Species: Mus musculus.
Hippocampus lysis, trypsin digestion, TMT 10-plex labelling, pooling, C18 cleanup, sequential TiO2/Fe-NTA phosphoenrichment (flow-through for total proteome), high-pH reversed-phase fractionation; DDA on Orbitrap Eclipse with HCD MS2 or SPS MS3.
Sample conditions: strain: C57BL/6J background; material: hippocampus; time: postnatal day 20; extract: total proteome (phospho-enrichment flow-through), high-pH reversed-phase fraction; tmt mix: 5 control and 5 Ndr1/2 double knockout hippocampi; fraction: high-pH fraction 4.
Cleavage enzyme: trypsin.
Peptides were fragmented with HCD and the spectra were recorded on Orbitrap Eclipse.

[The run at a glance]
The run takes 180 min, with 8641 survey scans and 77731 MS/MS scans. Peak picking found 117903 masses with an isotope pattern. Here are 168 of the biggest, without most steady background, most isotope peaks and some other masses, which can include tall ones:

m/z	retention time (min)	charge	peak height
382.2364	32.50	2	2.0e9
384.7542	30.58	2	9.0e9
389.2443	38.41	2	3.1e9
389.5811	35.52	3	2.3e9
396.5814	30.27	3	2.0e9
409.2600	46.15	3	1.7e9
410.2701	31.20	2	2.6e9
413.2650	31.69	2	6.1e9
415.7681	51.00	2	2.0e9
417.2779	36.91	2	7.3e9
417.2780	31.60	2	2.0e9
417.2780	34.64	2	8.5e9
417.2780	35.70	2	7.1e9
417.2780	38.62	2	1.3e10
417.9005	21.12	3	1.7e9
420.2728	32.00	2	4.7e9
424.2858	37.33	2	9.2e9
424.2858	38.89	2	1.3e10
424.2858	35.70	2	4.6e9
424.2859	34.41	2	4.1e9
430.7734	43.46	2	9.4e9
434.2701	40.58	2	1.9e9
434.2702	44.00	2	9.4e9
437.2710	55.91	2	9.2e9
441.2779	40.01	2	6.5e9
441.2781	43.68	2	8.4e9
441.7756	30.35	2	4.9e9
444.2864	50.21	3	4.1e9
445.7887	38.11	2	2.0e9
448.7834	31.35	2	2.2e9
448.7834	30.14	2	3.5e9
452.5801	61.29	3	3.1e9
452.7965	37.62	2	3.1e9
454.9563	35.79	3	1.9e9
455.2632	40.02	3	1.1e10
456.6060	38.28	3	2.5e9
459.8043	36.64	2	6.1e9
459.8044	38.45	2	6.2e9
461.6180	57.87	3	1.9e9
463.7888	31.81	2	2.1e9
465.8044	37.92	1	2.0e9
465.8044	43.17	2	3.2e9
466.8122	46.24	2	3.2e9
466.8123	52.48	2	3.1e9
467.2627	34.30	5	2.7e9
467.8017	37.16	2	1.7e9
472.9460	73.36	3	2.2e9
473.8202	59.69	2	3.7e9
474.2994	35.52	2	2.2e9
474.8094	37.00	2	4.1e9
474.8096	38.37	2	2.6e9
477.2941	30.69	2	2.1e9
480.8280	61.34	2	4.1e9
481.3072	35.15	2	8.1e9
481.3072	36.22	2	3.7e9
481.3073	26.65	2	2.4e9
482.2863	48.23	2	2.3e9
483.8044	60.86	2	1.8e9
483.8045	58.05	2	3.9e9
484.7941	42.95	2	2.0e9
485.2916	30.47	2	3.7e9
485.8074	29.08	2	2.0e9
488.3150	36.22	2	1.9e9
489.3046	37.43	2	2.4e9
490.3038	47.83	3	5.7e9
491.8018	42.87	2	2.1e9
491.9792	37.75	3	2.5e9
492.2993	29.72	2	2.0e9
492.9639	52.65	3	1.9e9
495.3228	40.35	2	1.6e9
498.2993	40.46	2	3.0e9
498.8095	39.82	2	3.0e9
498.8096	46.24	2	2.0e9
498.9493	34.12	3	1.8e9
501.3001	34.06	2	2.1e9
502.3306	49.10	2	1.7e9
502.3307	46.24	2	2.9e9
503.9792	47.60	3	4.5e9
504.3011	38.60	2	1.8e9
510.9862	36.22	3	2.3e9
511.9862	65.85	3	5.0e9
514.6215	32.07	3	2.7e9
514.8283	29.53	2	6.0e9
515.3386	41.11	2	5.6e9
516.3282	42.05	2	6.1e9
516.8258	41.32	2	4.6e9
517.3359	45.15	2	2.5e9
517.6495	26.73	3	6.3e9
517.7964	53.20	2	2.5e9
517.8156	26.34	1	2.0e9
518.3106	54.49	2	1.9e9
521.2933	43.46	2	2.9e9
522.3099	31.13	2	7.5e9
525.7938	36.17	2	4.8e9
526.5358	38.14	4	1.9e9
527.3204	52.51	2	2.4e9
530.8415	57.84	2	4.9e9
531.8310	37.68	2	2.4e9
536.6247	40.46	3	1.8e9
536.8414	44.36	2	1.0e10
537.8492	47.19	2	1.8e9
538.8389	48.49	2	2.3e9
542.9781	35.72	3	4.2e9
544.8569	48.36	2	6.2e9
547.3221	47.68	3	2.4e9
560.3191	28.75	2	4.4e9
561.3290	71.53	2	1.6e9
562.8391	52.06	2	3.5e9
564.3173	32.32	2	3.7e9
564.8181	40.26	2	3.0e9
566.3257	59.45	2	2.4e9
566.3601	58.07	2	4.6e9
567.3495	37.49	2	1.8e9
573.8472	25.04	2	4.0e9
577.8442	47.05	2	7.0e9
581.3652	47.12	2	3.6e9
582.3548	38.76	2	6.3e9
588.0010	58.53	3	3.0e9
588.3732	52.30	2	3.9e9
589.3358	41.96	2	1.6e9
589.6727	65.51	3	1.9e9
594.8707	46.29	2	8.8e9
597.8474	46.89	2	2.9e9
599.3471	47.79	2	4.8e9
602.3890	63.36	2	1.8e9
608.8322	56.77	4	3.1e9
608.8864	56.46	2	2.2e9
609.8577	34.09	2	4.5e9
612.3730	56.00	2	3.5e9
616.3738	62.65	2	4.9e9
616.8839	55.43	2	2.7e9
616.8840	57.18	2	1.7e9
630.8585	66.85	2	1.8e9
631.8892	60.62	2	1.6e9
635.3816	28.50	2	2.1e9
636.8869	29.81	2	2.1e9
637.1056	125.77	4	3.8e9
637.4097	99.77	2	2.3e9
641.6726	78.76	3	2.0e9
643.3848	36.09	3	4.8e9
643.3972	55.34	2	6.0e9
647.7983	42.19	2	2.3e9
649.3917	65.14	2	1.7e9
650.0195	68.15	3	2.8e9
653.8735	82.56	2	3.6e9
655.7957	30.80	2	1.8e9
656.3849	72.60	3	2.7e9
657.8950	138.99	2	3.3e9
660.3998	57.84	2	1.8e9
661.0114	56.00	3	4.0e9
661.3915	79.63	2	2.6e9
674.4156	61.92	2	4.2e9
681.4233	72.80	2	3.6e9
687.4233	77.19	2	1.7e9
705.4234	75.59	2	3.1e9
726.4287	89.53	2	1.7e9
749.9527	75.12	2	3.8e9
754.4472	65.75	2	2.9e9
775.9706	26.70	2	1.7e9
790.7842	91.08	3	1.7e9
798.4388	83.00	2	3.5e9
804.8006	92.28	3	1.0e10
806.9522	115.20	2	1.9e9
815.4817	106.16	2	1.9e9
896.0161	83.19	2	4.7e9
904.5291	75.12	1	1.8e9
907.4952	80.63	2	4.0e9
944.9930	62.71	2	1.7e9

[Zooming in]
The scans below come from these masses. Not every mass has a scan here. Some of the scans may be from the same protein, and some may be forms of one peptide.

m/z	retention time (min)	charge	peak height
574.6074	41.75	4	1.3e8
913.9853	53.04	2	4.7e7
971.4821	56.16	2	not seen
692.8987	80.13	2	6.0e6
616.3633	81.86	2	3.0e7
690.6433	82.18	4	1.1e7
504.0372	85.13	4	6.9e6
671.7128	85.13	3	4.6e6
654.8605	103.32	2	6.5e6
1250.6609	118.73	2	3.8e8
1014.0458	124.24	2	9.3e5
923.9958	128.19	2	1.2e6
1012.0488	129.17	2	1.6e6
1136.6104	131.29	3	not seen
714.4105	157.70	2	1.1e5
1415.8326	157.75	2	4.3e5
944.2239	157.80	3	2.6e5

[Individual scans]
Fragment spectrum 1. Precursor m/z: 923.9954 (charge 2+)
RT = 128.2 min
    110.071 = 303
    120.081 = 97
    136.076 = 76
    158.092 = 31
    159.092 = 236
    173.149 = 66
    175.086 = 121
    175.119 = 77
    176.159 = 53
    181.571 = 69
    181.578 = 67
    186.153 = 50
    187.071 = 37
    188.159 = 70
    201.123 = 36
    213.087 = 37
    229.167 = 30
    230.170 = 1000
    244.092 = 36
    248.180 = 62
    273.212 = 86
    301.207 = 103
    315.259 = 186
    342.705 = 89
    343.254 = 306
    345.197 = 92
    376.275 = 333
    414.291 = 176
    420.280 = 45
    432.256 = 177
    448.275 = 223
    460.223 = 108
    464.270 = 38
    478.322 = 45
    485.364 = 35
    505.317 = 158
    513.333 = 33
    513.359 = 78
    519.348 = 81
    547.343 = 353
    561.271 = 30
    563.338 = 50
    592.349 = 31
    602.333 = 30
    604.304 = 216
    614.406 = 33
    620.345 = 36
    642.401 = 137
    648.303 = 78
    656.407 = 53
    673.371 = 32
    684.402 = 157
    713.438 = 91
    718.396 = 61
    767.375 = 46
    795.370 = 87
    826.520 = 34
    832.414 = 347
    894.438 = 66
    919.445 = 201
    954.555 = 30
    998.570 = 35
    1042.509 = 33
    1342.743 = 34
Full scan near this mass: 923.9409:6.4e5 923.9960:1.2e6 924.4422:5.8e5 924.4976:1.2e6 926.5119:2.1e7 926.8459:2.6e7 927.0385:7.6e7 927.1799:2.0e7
Top hit: [TMT6plex]-DDTSFVFTLTDK[TMT6plex]
Estimated confidence: 0.90
Explained peaks:
mz,ion
120.081,imm F
230.170,tag ion
345.197,b1
376.275,y1
460.223,b2
561.271,b3
592.349,y3
648.303,b4
767.375,a5
795.370,b5
894.438,b6

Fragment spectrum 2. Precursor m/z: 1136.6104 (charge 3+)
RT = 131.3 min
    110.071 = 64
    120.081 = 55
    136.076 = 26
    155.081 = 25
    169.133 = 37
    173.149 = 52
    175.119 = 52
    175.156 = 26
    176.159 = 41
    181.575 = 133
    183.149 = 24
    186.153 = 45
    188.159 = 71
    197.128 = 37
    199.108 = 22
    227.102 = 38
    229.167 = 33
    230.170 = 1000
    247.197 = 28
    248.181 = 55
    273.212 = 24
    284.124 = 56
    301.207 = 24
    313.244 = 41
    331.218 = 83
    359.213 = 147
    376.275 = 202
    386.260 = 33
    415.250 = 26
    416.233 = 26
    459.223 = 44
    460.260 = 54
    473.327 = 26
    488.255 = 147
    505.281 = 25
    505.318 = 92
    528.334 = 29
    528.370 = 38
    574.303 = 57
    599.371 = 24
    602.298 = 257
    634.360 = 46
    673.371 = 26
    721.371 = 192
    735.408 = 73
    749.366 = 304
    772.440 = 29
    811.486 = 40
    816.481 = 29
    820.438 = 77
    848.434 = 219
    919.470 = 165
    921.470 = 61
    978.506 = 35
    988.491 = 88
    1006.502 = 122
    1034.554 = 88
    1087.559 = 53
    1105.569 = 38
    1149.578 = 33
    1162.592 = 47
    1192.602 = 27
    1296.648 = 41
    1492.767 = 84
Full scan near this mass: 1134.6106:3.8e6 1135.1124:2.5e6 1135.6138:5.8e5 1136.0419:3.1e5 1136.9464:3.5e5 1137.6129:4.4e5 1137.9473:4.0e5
Top hit: [TMT6plex]-EENFVASVGPEGIK[TMT6plex]PVFDLGETEEK[TMT6plex]
Estimated confidence: 0.99
Explained peaks:
mz,ion
120.081,imm F
155.081,GP internal
169.133,PV-CO internal
197.128,PV internal
199.108,PE-CO internal
227.102,PE internal
230.170,tag ion
284.124,GPE internal
331.218,a1
359.213,b1
376.275,y1
459.223,PVFD internal
460.260,a2
488.255,b2
505.318,y2
528.370,GIK[TMT6plex] internal
574.303,a3
602.298,b3
634.360,y3
721.371,a4
735.408,y4
749.366,b4
820.438,a5
848.434,b5
919.470,b6
921.470,y6
978.506,a7
988.491,b7-H2O
1006.502,b7
1034.554,y7
1087.559,b8-H2O
1105.569,b8
1149.578,y8
1162.592,b9
1296.648,y9
1492.767,y11

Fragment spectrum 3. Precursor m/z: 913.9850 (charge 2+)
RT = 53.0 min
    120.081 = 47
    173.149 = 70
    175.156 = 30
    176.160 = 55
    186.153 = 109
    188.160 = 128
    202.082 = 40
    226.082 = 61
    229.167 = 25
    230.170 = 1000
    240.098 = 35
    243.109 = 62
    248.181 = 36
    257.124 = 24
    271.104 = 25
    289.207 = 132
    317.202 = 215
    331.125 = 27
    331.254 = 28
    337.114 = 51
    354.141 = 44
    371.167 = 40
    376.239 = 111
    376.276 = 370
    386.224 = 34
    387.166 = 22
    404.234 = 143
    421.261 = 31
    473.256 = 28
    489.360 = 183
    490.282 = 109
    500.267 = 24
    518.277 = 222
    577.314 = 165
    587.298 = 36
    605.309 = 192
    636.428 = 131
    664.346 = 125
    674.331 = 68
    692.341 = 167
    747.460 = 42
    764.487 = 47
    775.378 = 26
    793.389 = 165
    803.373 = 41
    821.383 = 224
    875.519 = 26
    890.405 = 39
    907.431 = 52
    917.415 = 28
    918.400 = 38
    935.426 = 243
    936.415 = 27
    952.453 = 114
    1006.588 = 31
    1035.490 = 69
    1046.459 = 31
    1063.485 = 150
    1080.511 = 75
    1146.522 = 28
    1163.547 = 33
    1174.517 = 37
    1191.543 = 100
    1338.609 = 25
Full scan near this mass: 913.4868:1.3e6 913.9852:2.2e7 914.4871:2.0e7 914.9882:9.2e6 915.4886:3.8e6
Top hit: [TMT6plex]-SSNSSENQQFLK[TMT6plex]
Estimated confidence: 0.99
Explained peaks:
mz,ion
120.081,imm F
202.082,SN internal
230.170,tag ion
243.109,NQ internal
257.124,QQ internal
289.207,a1
317.202,b1
331.125,SEN internal
371.167,NQQ internal
376.239,a2
376.276,y1
386.224,b2-H2O
404.234,b2
489.360,y2
490.282,a3
500.267,b3-H2O
518.277,b3
577.314,a4
587.298,b4-H2O
605.309,b4
636.428,y3
664.346,a5
674.331,b5-H2O
692.341,b5
747.460,y4-NH3
764.487,y4
793.389,a6
803.373,b6-H2O
821.383,b6
875.519,y5-NH3
907.431,a7
917.415,b7-H2O
918.400,b7-NH3
935.426,b7
1006.588,y6
1035.490,a8
1046.459,b8-NH3
1063.485,b8
1163.547,a9
1174.517,b9-NH3
1191.543,b9
1338.609,b10

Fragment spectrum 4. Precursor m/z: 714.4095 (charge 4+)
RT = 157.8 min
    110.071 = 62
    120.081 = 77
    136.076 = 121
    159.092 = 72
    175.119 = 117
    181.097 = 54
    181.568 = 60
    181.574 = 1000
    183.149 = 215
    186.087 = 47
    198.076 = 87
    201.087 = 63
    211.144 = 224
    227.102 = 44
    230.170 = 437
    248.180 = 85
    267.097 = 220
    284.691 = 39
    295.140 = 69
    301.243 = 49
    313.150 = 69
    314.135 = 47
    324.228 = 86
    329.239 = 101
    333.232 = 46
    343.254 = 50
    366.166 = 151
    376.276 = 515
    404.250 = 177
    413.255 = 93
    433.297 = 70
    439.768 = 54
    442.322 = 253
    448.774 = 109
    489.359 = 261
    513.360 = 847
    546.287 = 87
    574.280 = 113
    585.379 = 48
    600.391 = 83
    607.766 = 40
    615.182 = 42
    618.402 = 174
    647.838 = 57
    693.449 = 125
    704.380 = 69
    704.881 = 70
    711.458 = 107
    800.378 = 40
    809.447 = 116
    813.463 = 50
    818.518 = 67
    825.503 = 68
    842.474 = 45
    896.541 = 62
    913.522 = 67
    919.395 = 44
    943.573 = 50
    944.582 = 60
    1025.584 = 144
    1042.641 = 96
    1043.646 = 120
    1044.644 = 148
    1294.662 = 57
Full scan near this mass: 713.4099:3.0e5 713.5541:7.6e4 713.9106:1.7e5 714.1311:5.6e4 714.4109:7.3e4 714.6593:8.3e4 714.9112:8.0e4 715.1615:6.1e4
Top hit: [TMT6plex]-VIAPTNAEVLPILPEPESLELK[TMT6plex] + an aluminium ion in place of three protons (+23.958 Da) (site open)
Estimated confidence: 0.90
Explained peaks:
mz,ion
230.170,tag ion
295.140,PTN-H2O internal
301.243,a1
313.150,PTN internal
314.135,PES internal
324.228,LPI internal
329.239,b1
376.276,y1
442.322,b2
489.359,y2
513.360,b3
574.280,PILPE[Cation:Al] internal
600.391,y3-H2O
618.402,y3
647.838,y9²⁺
693.449,b5-H2O
704.380,y10²⁺
704.881,y10²⁺+i
711.458,b5
809.447,y12²⁺
818.518,y5
825.503,b6
896.541,b7
1025.584,b8
1294.662,y9

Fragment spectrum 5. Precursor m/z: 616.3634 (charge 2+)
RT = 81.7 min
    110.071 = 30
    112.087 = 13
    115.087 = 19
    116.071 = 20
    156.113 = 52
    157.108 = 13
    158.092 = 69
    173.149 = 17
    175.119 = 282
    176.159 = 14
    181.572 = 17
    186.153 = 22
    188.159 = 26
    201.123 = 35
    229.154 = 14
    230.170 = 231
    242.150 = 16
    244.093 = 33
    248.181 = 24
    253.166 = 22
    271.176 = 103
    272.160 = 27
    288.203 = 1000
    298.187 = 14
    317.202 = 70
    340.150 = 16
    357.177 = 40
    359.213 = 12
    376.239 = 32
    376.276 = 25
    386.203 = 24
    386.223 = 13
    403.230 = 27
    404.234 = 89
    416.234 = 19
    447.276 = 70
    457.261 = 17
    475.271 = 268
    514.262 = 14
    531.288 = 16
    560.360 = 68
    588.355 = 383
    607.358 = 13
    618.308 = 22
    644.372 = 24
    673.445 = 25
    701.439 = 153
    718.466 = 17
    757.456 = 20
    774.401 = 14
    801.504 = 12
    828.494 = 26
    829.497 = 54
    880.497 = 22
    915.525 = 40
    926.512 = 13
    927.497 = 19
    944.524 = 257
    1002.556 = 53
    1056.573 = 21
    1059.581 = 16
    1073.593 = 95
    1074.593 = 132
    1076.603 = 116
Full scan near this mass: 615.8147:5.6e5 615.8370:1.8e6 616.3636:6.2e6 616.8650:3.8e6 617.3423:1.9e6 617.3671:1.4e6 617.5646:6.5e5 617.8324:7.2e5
Top hit: [TMT6plex]-SSALLQDLR
Estimated confidence: 0.99
Explained peaks:
mz,ion
112.087,imm R-NH3
157.108,y1-H2O
158.092,y1-NH3
175.119,y1
230.170,tag ion
242.150,LQ internal
244.093,QD internal
271.176,y2-NH3
272.160,SAL internal
288.203,y2
317.202,b1
357.177,LQD internal
376.239,a2
386.203,y3-NH3
386.223,b2-H2O
403.230,y3
404.234,b2
447.276,a3
457.261,b3-H2O
475.271,b3
514.262,y4-NH3
531.288,y4
560.360,a4
588.355,b4
607.358,p-H2O²⁺
644.372,y5
673.445,a5
701.439,b5
757.456,y6
801.504,a6
828.494,y7
829.497,b6
915.525,y8
926.512,b7-H2O
927.497,b7-NH3
944.524,b7

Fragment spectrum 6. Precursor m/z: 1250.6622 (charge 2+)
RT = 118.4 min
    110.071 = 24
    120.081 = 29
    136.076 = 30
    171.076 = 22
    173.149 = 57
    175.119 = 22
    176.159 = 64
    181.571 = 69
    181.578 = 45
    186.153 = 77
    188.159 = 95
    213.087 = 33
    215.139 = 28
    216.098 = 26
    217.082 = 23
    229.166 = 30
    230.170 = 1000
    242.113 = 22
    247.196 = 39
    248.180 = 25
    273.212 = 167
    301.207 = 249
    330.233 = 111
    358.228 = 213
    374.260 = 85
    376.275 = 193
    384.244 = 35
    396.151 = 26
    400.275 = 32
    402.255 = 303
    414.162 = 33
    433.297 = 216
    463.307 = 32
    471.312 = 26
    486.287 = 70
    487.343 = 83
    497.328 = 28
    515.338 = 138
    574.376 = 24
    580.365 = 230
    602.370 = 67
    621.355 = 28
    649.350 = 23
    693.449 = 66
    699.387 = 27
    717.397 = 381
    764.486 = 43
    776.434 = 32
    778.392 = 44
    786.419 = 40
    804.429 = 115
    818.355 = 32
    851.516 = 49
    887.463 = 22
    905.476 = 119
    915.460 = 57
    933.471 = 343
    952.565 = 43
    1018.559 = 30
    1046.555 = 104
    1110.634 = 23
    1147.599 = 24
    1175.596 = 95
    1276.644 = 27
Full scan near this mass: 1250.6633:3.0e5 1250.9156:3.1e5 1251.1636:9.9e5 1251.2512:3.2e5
Top hit: [TMT6plex]-ATLSDSEIETNSATSAIFGK[TMT6plex]
Estimated confidence: 0.99
Explained peaks:
mz,ion
120.081,imm F
215.139,TL internal
216.098,TN internal
217.082,SE internal
230.170,tag ion
273.212,a1
301.207,b1
374.260,a2
376.275,y1
384.244,b2-H2O
402.255,b2
433.297,y2
487.343,a3
497.328,b3-H2O
515.338,b3
574.376,a4
580.365,y3
602.370,b4
693.449,y4
699.387,b5-H2O
717.397,b5
764.486,y5
776.434,a6
786.419,b6-H2O
804.429,b6
851.516,y6
905.476,a7
915.460,b7-H2O
933.471,b7
952.565,y7
1018.559,a8
1046.555,b8
1110.634,y9
1147.599,a9
1175.596,b9
1276.644,b10

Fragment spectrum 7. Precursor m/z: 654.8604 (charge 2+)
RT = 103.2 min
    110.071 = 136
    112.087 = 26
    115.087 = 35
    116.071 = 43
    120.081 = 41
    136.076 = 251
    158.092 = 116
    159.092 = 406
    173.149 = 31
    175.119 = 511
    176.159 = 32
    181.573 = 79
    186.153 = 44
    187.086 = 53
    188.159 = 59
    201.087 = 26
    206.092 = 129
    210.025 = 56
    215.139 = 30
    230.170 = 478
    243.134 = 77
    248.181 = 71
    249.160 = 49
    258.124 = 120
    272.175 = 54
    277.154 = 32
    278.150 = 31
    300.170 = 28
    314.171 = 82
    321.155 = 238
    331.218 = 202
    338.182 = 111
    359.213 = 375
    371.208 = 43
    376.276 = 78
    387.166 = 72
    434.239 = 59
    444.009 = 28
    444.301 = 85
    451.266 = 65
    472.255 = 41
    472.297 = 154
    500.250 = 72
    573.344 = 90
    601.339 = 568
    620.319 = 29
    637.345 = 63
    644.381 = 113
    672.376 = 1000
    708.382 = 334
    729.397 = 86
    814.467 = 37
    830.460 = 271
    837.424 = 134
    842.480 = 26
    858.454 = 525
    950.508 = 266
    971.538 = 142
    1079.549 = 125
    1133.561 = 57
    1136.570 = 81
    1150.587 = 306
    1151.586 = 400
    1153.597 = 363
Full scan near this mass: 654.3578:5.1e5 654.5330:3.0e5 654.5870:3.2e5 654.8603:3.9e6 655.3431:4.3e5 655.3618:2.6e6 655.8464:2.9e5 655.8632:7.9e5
Top hit: [TMT6plex]-EIEAWIYR
Estimated confidence: 0.99
Explained peaks:
mz,ion
112.087,imm R-NH3
136.076,imm Y
158.092,y1-NH3
159.092,imm W
175.119,y1
201.087,EA internal
215.139,IE-CO internal
230.170,tag ion
243.134,IE internal
249.160,IY-CO internal
258.124,AW internal
272.175,WI-CO internal
277.154,IY internal
300.170,WI internal
314.171,IEA internal
321.155,y2-NH3
331.218,a1
338.182,y2
359.213,b1
371.208,AWI internal
387.166,EAW internal
434.239,y3-NH3
444.301,a2
451.266,y3
472.297,b2
500.250,IEAW internal
573.344,a3
601.339,b3
620.319,y4-NH3
637.345,y4
644.381,a4
672.376,b4
708.382,y5
830.460,a5
837.424,y6
858.454,b5
950.508,y7
971.538,b6

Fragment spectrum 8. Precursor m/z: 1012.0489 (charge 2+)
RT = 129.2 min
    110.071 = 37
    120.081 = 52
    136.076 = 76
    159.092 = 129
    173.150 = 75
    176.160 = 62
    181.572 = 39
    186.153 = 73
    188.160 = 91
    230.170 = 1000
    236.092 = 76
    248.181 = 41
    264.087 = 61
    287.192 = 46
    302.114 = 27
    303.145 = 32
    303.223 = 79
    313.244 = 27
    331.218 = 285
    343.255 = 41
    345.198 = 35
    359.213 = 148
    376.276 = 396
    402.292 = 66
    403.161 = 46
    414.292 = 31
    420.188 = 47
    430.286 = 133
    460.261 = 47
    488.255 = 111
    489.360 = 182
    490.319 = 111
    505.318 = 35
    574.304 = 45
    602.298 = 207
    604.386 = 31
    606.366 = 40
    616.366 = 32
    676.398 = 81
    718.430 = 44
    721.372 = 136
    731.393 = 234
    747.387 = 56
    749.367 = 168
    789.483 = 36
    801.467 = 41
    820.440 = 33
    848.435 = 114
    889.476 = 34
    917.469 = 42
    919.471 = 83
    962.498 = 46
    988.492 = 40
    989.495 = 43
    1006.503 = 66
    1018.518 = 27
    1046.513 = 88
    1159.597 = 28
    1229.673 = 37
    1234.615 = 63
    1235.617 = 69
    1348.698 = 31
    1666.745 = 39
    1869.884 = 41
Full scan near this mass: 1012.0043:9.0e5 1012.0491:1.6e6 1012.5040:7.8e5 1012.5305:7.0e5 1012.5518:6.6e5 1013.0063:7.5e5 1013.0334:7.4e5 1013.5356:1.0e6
Top hit: [TMT6plex]-EENFVASVELWNK[TMT6plex]
Estimated confidence: 0.99
Explained peaks:
mz,ion
120.081,imm F
159.092,imm W
230.170,tag ion
331.218,a1
359.213,b1
376.276,y1
460.261,a2
488.255,b2
490.319,y2
574.304,a3
602.298,b3
676.398,y3
721.372,a4
749.367,b4
789.483,y4
820.440,a5
848.435,b5
919.471,b6
988.492,b7-H2O
989.495,b7-H2O+i
1006.503,b7
1234.615,b9
1235.617,b9+i

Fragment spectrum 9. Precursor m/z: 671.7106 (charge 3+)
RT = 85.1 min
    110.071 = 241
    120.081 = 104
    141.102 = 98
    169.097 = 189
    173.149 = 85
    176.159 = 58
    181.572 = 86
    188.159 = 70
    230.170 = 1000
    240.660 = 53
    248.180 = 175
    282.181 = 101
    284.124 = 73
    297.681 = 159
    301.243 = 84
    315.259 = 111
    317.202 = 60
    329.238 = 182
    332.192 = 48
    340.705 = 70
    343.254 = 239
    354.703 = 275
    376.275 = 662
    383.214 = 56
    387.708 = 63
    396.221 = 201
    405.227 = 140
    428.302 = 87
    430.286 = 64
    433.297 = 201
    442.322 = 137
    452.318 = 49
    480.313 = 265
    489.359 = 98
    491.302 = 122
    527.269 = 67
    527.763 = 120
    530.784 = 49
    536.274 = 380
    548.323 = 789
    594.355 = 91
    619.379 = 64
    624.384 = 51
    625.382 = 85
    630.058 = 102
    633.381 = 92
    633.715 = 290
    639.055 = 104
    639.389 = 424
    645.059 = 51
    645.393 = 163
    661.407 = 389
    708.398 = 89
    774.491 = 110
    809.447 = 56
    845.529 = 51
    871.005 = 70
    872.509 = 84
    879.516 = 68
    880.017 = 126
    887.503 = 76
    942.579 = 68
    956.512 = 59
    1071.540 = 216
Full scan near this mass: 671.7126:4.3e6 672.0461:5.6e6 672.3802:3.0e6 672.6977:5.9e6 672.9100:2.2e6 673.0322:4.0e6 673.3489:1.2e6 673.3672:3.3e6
Top hit: [TMT6plex]-IHNNTFDPALIGDK[TMT6plex]
Estimated confidence: 0.99
Explained peaks:
mz,ion
110.071,imm H
120.081,imm F
141.102,PA-CO internal
169.097,PA internal
230.170,tag ion
240.660,b2²⁺
282.181,PAL internal
284.124,DPA internal
297.681,b3²⁺
315.259,a1
343.254,b1
354.703,b4²⁺
376.275,y1
396.221,b5-H2O²⁺
405.227,b5²⁺
452.318,a2
480.313,b2
491.302,y2
527.269,b7-H2O²⁺
527.763,b7-NH3²⁺
536.274,b7²⁺
548.323,y3
594.355,b3
661.407,y4
708.398,b4
774.491,y5
809.447,b5
845.529,y6
942.579,y7
956.512,b6
1071.540,b7

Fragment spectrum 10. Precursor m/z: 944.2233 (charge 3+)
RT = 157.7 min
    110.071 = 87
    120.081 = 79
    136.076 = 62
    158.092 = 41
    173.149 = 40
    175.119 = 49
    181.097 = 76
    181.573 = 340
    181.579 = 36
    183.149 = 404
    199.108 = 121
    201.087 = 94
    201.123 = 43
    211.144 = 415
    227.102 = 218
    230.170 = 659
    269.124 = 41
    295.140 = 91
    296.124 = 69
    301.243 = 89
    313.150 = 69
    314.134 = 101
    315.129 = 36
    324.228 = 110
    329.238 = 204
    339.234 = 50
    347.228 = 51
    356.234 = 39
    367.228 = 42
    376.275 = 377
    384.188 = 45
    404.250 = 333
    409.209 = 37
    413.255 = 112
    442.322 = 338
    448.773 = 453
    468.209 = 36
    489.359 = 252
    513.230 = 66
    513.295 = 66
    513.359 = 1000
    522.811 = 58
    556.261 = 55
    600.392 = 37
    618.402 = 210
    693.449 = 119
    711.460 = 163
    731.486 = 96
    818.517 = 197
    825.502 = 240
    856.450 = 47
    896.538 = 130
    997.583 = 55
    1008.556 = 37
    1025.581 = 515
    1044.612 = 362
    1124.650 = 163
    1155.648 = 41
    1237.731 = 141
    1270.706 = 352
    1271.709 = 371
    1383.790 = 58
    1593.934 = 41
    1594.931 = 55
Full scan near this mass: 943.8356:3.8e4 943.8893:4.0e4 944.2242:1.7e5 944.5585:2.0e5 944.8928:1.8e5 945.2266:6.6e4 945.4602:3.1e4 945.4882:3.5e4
Relative to scan 4, the neutral mass is about 23.96 Da lighter. Shared peaks include that scan's b5, b6, b7, b8, y1, y2, y3 and y5. Moved by the same mass: scan 4's y9 to 1270.706.
Top hit: [TMT6plex]-VIAPTNAEVLPILPEPESLELK[TMT6plex]
Estimated confidence: 0.99
Explained peaks:
mz,ion
181.097,PT-H2O internal
183.149,LP-CO internal
199.108,PT internal
201.087,AE internal
201.123,SL internal
211.144,LP internal
227.102,PE internal
230.170,tag ion
295.140,PTN-H2O internal
296.124,PES-H2O internal
301.243,a1
313.150,PTN internal
314.134,PES internal
315.129,NAE internal
324.228,LPI internal
329.238,b1
376.275,y1
384.188,APTN internal
442.322,b2
489.359,y2
513.230,PTNAE internal
513.359,b3
522.811,y7²⁺
556.261,PESLE internal
600.392,y3-H2O
618.402,y3
693.449,b5-H2O
711.460,b5
731.486,y4
818.517,y5
825.502,b6
896.538,b7
997.583,a8
1008.556,b8-NH3
1025.581,b8
1044.612,y7
1124.650,b9
1155.648,y8-H2O
1237.731,b10
1270.706,y9
1271.709,y9+i
1383.790,y10
1593.934,y12
1594.931,y12+i

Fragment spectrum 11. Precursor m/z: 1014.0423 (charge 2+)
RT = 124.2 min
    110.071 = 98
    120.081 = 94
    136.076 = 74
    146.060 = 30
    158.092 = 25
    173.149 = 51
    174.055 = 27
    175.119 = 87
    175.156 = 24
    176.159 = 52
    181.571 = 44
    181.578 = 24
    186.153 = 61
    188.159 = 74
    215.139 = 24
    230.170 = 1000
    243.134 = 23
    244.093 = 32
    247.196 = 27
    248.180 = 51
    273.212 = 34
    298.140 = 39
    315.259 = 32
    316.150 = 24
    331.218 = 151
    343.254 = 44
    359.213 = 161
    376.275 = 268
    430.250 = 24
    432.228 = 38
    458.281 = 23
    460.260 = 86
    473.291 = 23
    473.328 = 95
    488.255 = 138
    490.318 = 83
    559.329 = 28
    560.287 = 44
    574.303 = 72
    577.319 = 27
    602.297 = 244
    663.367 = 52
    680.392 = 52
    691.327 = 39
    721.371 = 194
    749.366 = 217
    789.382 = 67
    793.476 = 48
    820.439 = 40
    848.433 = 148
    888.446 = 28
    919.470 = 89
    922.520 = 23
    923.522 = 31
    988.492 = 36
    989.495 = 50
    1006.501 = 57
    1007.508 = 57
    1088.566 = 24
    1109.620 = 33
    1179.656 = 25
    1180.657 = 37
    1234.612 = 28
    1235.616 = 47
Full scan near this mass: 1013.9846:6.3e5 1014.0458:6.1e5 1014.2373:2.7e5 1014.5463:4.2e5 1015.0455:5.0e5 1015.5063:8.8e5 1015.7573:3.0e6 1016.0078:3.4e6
Against scan 8, this peptide measures about 3.99 Da heavier. Recurring here: that scan's b3, b4, b5, b6, b7, b9, y1 and y2. Shifted by that mass: that scan's y3 to 680.392, y4 to 793.476.
Top hit: [TMT6plex]-EENFVASVELW[Trp->Kynurenin]NK[TMT6plex]
Estimated confidence: 0.90
Explained peaks:
mz,ion
120.081,imm F
215.139,EL-CO internal
230.170,tag ion
243.134,EL internal
244.093,EN internal
298.140,SVE-H2O internal
316.150,SVE internal
331.218,a1
359.213,b1
376.275,y1
460.260,a2
473.291,y2-NH3
488.255,b2
490.318,y2
574.303,a3
602.297,b3
663.367,y3-NH3
680.392,y3
721.371,a4
749.366,b4
793.476,y4
820.439,a5
848.433,b5
919.470,b6
922.520,y5
988.492,b7-H2O
1006.501,b7
1007.508,b7+i
1179.656,y8
1234.612,b9

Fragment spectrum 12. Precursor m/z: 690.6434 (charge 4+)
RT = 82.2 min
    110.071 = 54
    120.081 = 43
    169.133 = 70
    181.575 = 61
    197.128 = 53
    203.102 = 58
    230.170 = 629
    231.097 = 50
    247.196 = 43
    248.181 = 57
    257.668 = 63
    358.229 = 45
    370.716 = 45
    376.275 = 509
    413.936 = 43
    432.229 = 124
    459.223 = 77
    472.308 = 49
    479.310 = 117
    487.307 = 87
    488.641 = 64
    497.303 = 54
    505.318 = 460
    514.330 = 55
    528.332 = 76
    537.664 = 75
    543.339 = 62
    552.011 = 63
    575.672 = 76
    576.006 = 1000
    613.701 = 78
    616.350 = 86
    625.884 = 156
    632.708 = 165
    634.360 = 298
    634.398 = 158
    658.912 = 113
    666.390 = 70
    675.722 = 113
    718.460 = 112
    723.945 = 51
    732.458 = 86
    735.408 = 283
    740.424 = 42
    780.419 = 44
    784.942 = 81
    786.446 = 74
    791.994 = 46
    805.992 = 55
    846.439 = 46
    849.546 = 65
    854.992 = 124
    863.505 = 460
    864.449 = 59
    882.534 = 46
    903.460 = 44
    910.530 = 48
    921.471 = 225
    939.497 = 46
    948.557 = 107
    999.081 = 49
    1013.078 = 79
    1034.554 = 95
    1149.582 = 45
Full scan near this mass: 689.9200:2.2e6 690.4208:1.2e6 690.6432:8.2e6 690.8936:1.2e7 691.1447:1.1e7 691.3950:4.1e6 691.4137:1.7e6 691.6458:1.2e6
Top hit: [TMT6plex]-QRPEGIK[TMT6plex]PVFDLGETEEK[TMT6plex]
Estimated confidence: 0.99
Explained peaks:
mz,ion
120.081,imm F
169.133,PV-CO internal
197.128,PV internal
203.102,ET-CO internal
230.170,tag ion
231.097,ET internal
257.668,b2²⁺
358.229,b1
370.716,b4²⁺
376.275,y1
459.223,PVFD internal
487.307,y2-H2O
488.641,b9³⁺
497.303,b2-NH3
505.318,y2
514.330,b2
537.664,b10³⁺
576.006,b11³⁺
613.701,b12³⁺
616.350,y3-H2O
625.884,b7-NH3²⁺
632.708,b13³⁺
634.360,y3
634.398,b7²⁺
675.722,b14³⁺
723.945,b9-NH3²⁺
732.458,b9²⁺
735.408,y4
740.424,b4
780.419,b5-NH3
805.992,b10²⁺
846.439,y5-H2O
854.992,b11-NH3²⁺
863.505,b11²⁺
864.449,y5
882.534,a6
903.460,y6-H2O
910.530,b6
921.471,y6
948.557,b13²⁺
1013.078,b14²⁺
1034.554,y7
1149.582,y8

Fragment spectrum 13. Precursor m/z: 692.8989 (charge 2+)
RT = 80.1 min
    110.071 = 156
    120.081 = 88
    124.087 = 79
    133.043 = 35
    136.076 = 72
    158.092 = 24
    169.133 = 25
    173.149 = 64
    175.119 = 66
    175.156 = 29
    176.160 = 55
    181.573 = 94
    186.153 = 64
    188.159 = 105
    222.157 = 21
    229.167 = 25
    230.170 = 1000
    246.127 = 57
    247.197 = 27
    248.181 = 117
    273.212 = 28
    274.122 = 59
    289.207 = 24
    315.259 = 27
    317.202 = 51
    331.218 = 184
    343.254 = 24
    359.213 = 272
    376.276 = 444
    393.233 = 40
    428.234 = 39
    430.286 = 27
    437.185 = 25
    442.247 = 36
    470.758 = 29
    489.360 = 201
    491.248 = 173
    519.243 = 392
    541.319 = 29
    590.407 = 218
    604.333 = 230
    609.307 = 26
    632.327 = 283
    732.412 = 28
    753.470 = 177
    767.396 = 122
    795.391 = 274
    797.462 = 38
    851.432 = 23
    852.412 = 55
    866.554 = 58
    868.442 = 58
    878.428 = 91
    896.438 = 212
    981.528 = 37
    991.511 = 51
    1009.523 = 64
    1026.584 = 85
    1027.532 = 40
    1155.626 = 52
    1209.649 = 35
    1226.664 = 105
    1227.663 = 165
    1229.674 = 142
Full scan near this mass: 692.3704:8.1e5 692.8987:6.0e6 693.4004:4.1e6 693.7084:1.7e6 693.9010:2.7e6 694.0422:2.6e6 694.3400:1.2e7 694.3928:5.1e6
Top hit: [TMT6plex]-EC[Carbamidomethyl]LYTLK[TMT6plex]
Estimated confidence: 0.99
Explained peaks:
mz,ion
133.043,imm C(cam)
136.076,imm Y
230.170,tag ion
246.127,C[Carbamidomethyl]L-CO internal
274.122,C[Carbamidomethyl]L internal
331.218,a1
359.213,b1
376.276,y1
437.185,C[Carbamidomethyl]LY internal
489.360,y2
491.248,a2
519.243,b2
590.407,y3
604.333,a3
632.327,b3
753.470,y4
767.396,a4
795.391,b4
866.554,y5
868.442,a5
878.428,b5-H2O
896.438,b5
981.528,a6
991.511,b6-H2O
1009.523,b6
1026.584,y6

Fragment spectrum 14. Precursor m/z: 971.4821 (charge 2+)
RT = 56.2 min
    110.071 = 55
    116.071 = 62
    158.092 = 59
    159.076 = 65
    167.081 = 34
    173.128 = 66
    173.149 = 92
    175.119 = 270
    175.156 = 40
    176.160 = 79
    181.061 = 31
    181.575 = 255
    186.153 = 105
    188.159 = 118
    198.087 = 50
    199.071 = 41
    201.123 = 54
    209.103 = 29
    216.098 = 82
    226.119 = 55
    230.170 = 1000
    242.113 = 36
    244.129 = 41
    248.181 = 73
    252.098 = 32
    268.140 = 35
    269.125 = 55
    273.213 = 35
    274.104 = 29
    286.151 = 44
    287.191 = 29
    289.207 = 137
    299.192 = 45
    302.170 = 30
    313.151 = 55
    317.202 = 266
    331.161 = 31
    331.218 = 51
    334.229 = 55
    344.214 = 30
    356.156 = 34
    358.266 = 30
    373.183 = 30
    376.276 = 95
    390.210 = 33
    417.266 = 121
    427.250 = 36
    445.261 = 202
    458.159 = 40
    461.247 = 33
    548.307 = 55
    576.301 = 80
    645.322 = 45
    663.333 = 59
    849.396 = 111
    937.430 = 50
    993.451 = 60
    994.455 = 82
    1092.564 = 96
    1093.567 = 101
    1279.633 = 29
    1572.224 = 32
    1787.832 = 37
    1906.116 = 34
Top hit: [TMT6plex]-SQMSADSGVSLTSASQR selected as M+1
Estimated confidence: 0.99
Explained peaks:
mz,ion
158.092,y1-NH3
175.119,y1
226.119,SGV-H2O internal
230.170,tag ion
244.129,SGV internal
274.104,SAD internal
286.151,y2-NH3
289.207,a1
302.170,SLT internal
317.202,b1
331.161,SGVS internal
373.183,y3-NH3
390.210,y3
417.266,a2
427.250,b2-H2O
445.261,b2
461.247,y4
548.307,a3
576.301,b3
645.322,b4-H2O
663.333,b4
849.396,b6
993.451,b8
994.455,b8+i
1092.564,y11
1093.567,y11+i

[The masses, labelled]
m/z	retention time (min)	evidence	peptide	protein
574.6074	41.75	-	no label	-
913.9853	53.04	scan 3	[TMT6plex]-SSNSSENQQFLK[TMT6plex]	Madd
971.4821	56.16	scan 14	[TMT6plex]-SQMSADSGVSLTSASQR selected as M+1	Madd
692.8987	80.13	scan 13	[TMT6plex]-EC[Carbamidomethyl]LYTLK[TMT6plex]	Madd
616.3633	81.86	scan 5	[TMT6plex]-SSALLQDLR	Madd
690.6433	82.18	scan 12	[TMT6plex]-QRPEGIK[TMT6plex]PVFDLGETEEK[TMT6plex]	Madd
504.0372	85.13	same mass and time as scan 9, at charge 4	[TMT6plex]-IHNNTFDPALIGDK[TMT6plex]	Madd
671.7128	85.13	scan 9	[TMT6plex]-IHNNTFDPALIGDK[TMT6plex]	Madd
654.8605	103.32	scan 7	[TMT6plex]-EIEAWIYR	Madd
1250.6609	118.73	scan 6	[TMT6plex]-ATLSDSEIETNSATSAIFGK[TMT6plex]	Madd
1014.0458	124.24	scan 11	[TMT6plex]-EENFVASVELW[Trp->Kynurenin]NK[TMT6plex]	Madd
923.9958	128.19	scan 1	[TMT6plex]-DDTSFVFTLTDK[TMT6plex]	Madd
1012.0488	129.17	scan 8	[TMT6plex]-EENFVASVELWNK[TMT6plex]	Madd
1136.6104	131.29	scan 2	[TMT6plex]-EENFVASVGPEGIK[TMT6plex]PVFDLGETEEK[TMT6plex]	a variant or close relative of Madd
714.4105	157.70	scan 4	[TMT6plex]-VIAPTNAEVLPILPEPESLELK[TMT6plex] with an aluminium ion in place of three protons (+23.958 Da); the site is not settled	Madd
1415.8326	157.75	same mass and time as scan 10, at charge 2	[TMT6plex]-VIAPTNAEVLPILPEPESLELK[TMT6plex]	Madd
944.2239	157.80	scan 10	[TMT6plex]-VIAPTNAEVLPILPEPESLELK[TMT6plex]	Madd

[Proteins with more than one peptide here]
- Scans 1, 2, 3, 4, 5, 6, 7, 8, 9, 10, 11, 12, 13 and 14: 12 peptides of MAP kinase-activating death domain protein (Madd, Q80U28) or of its close relatives.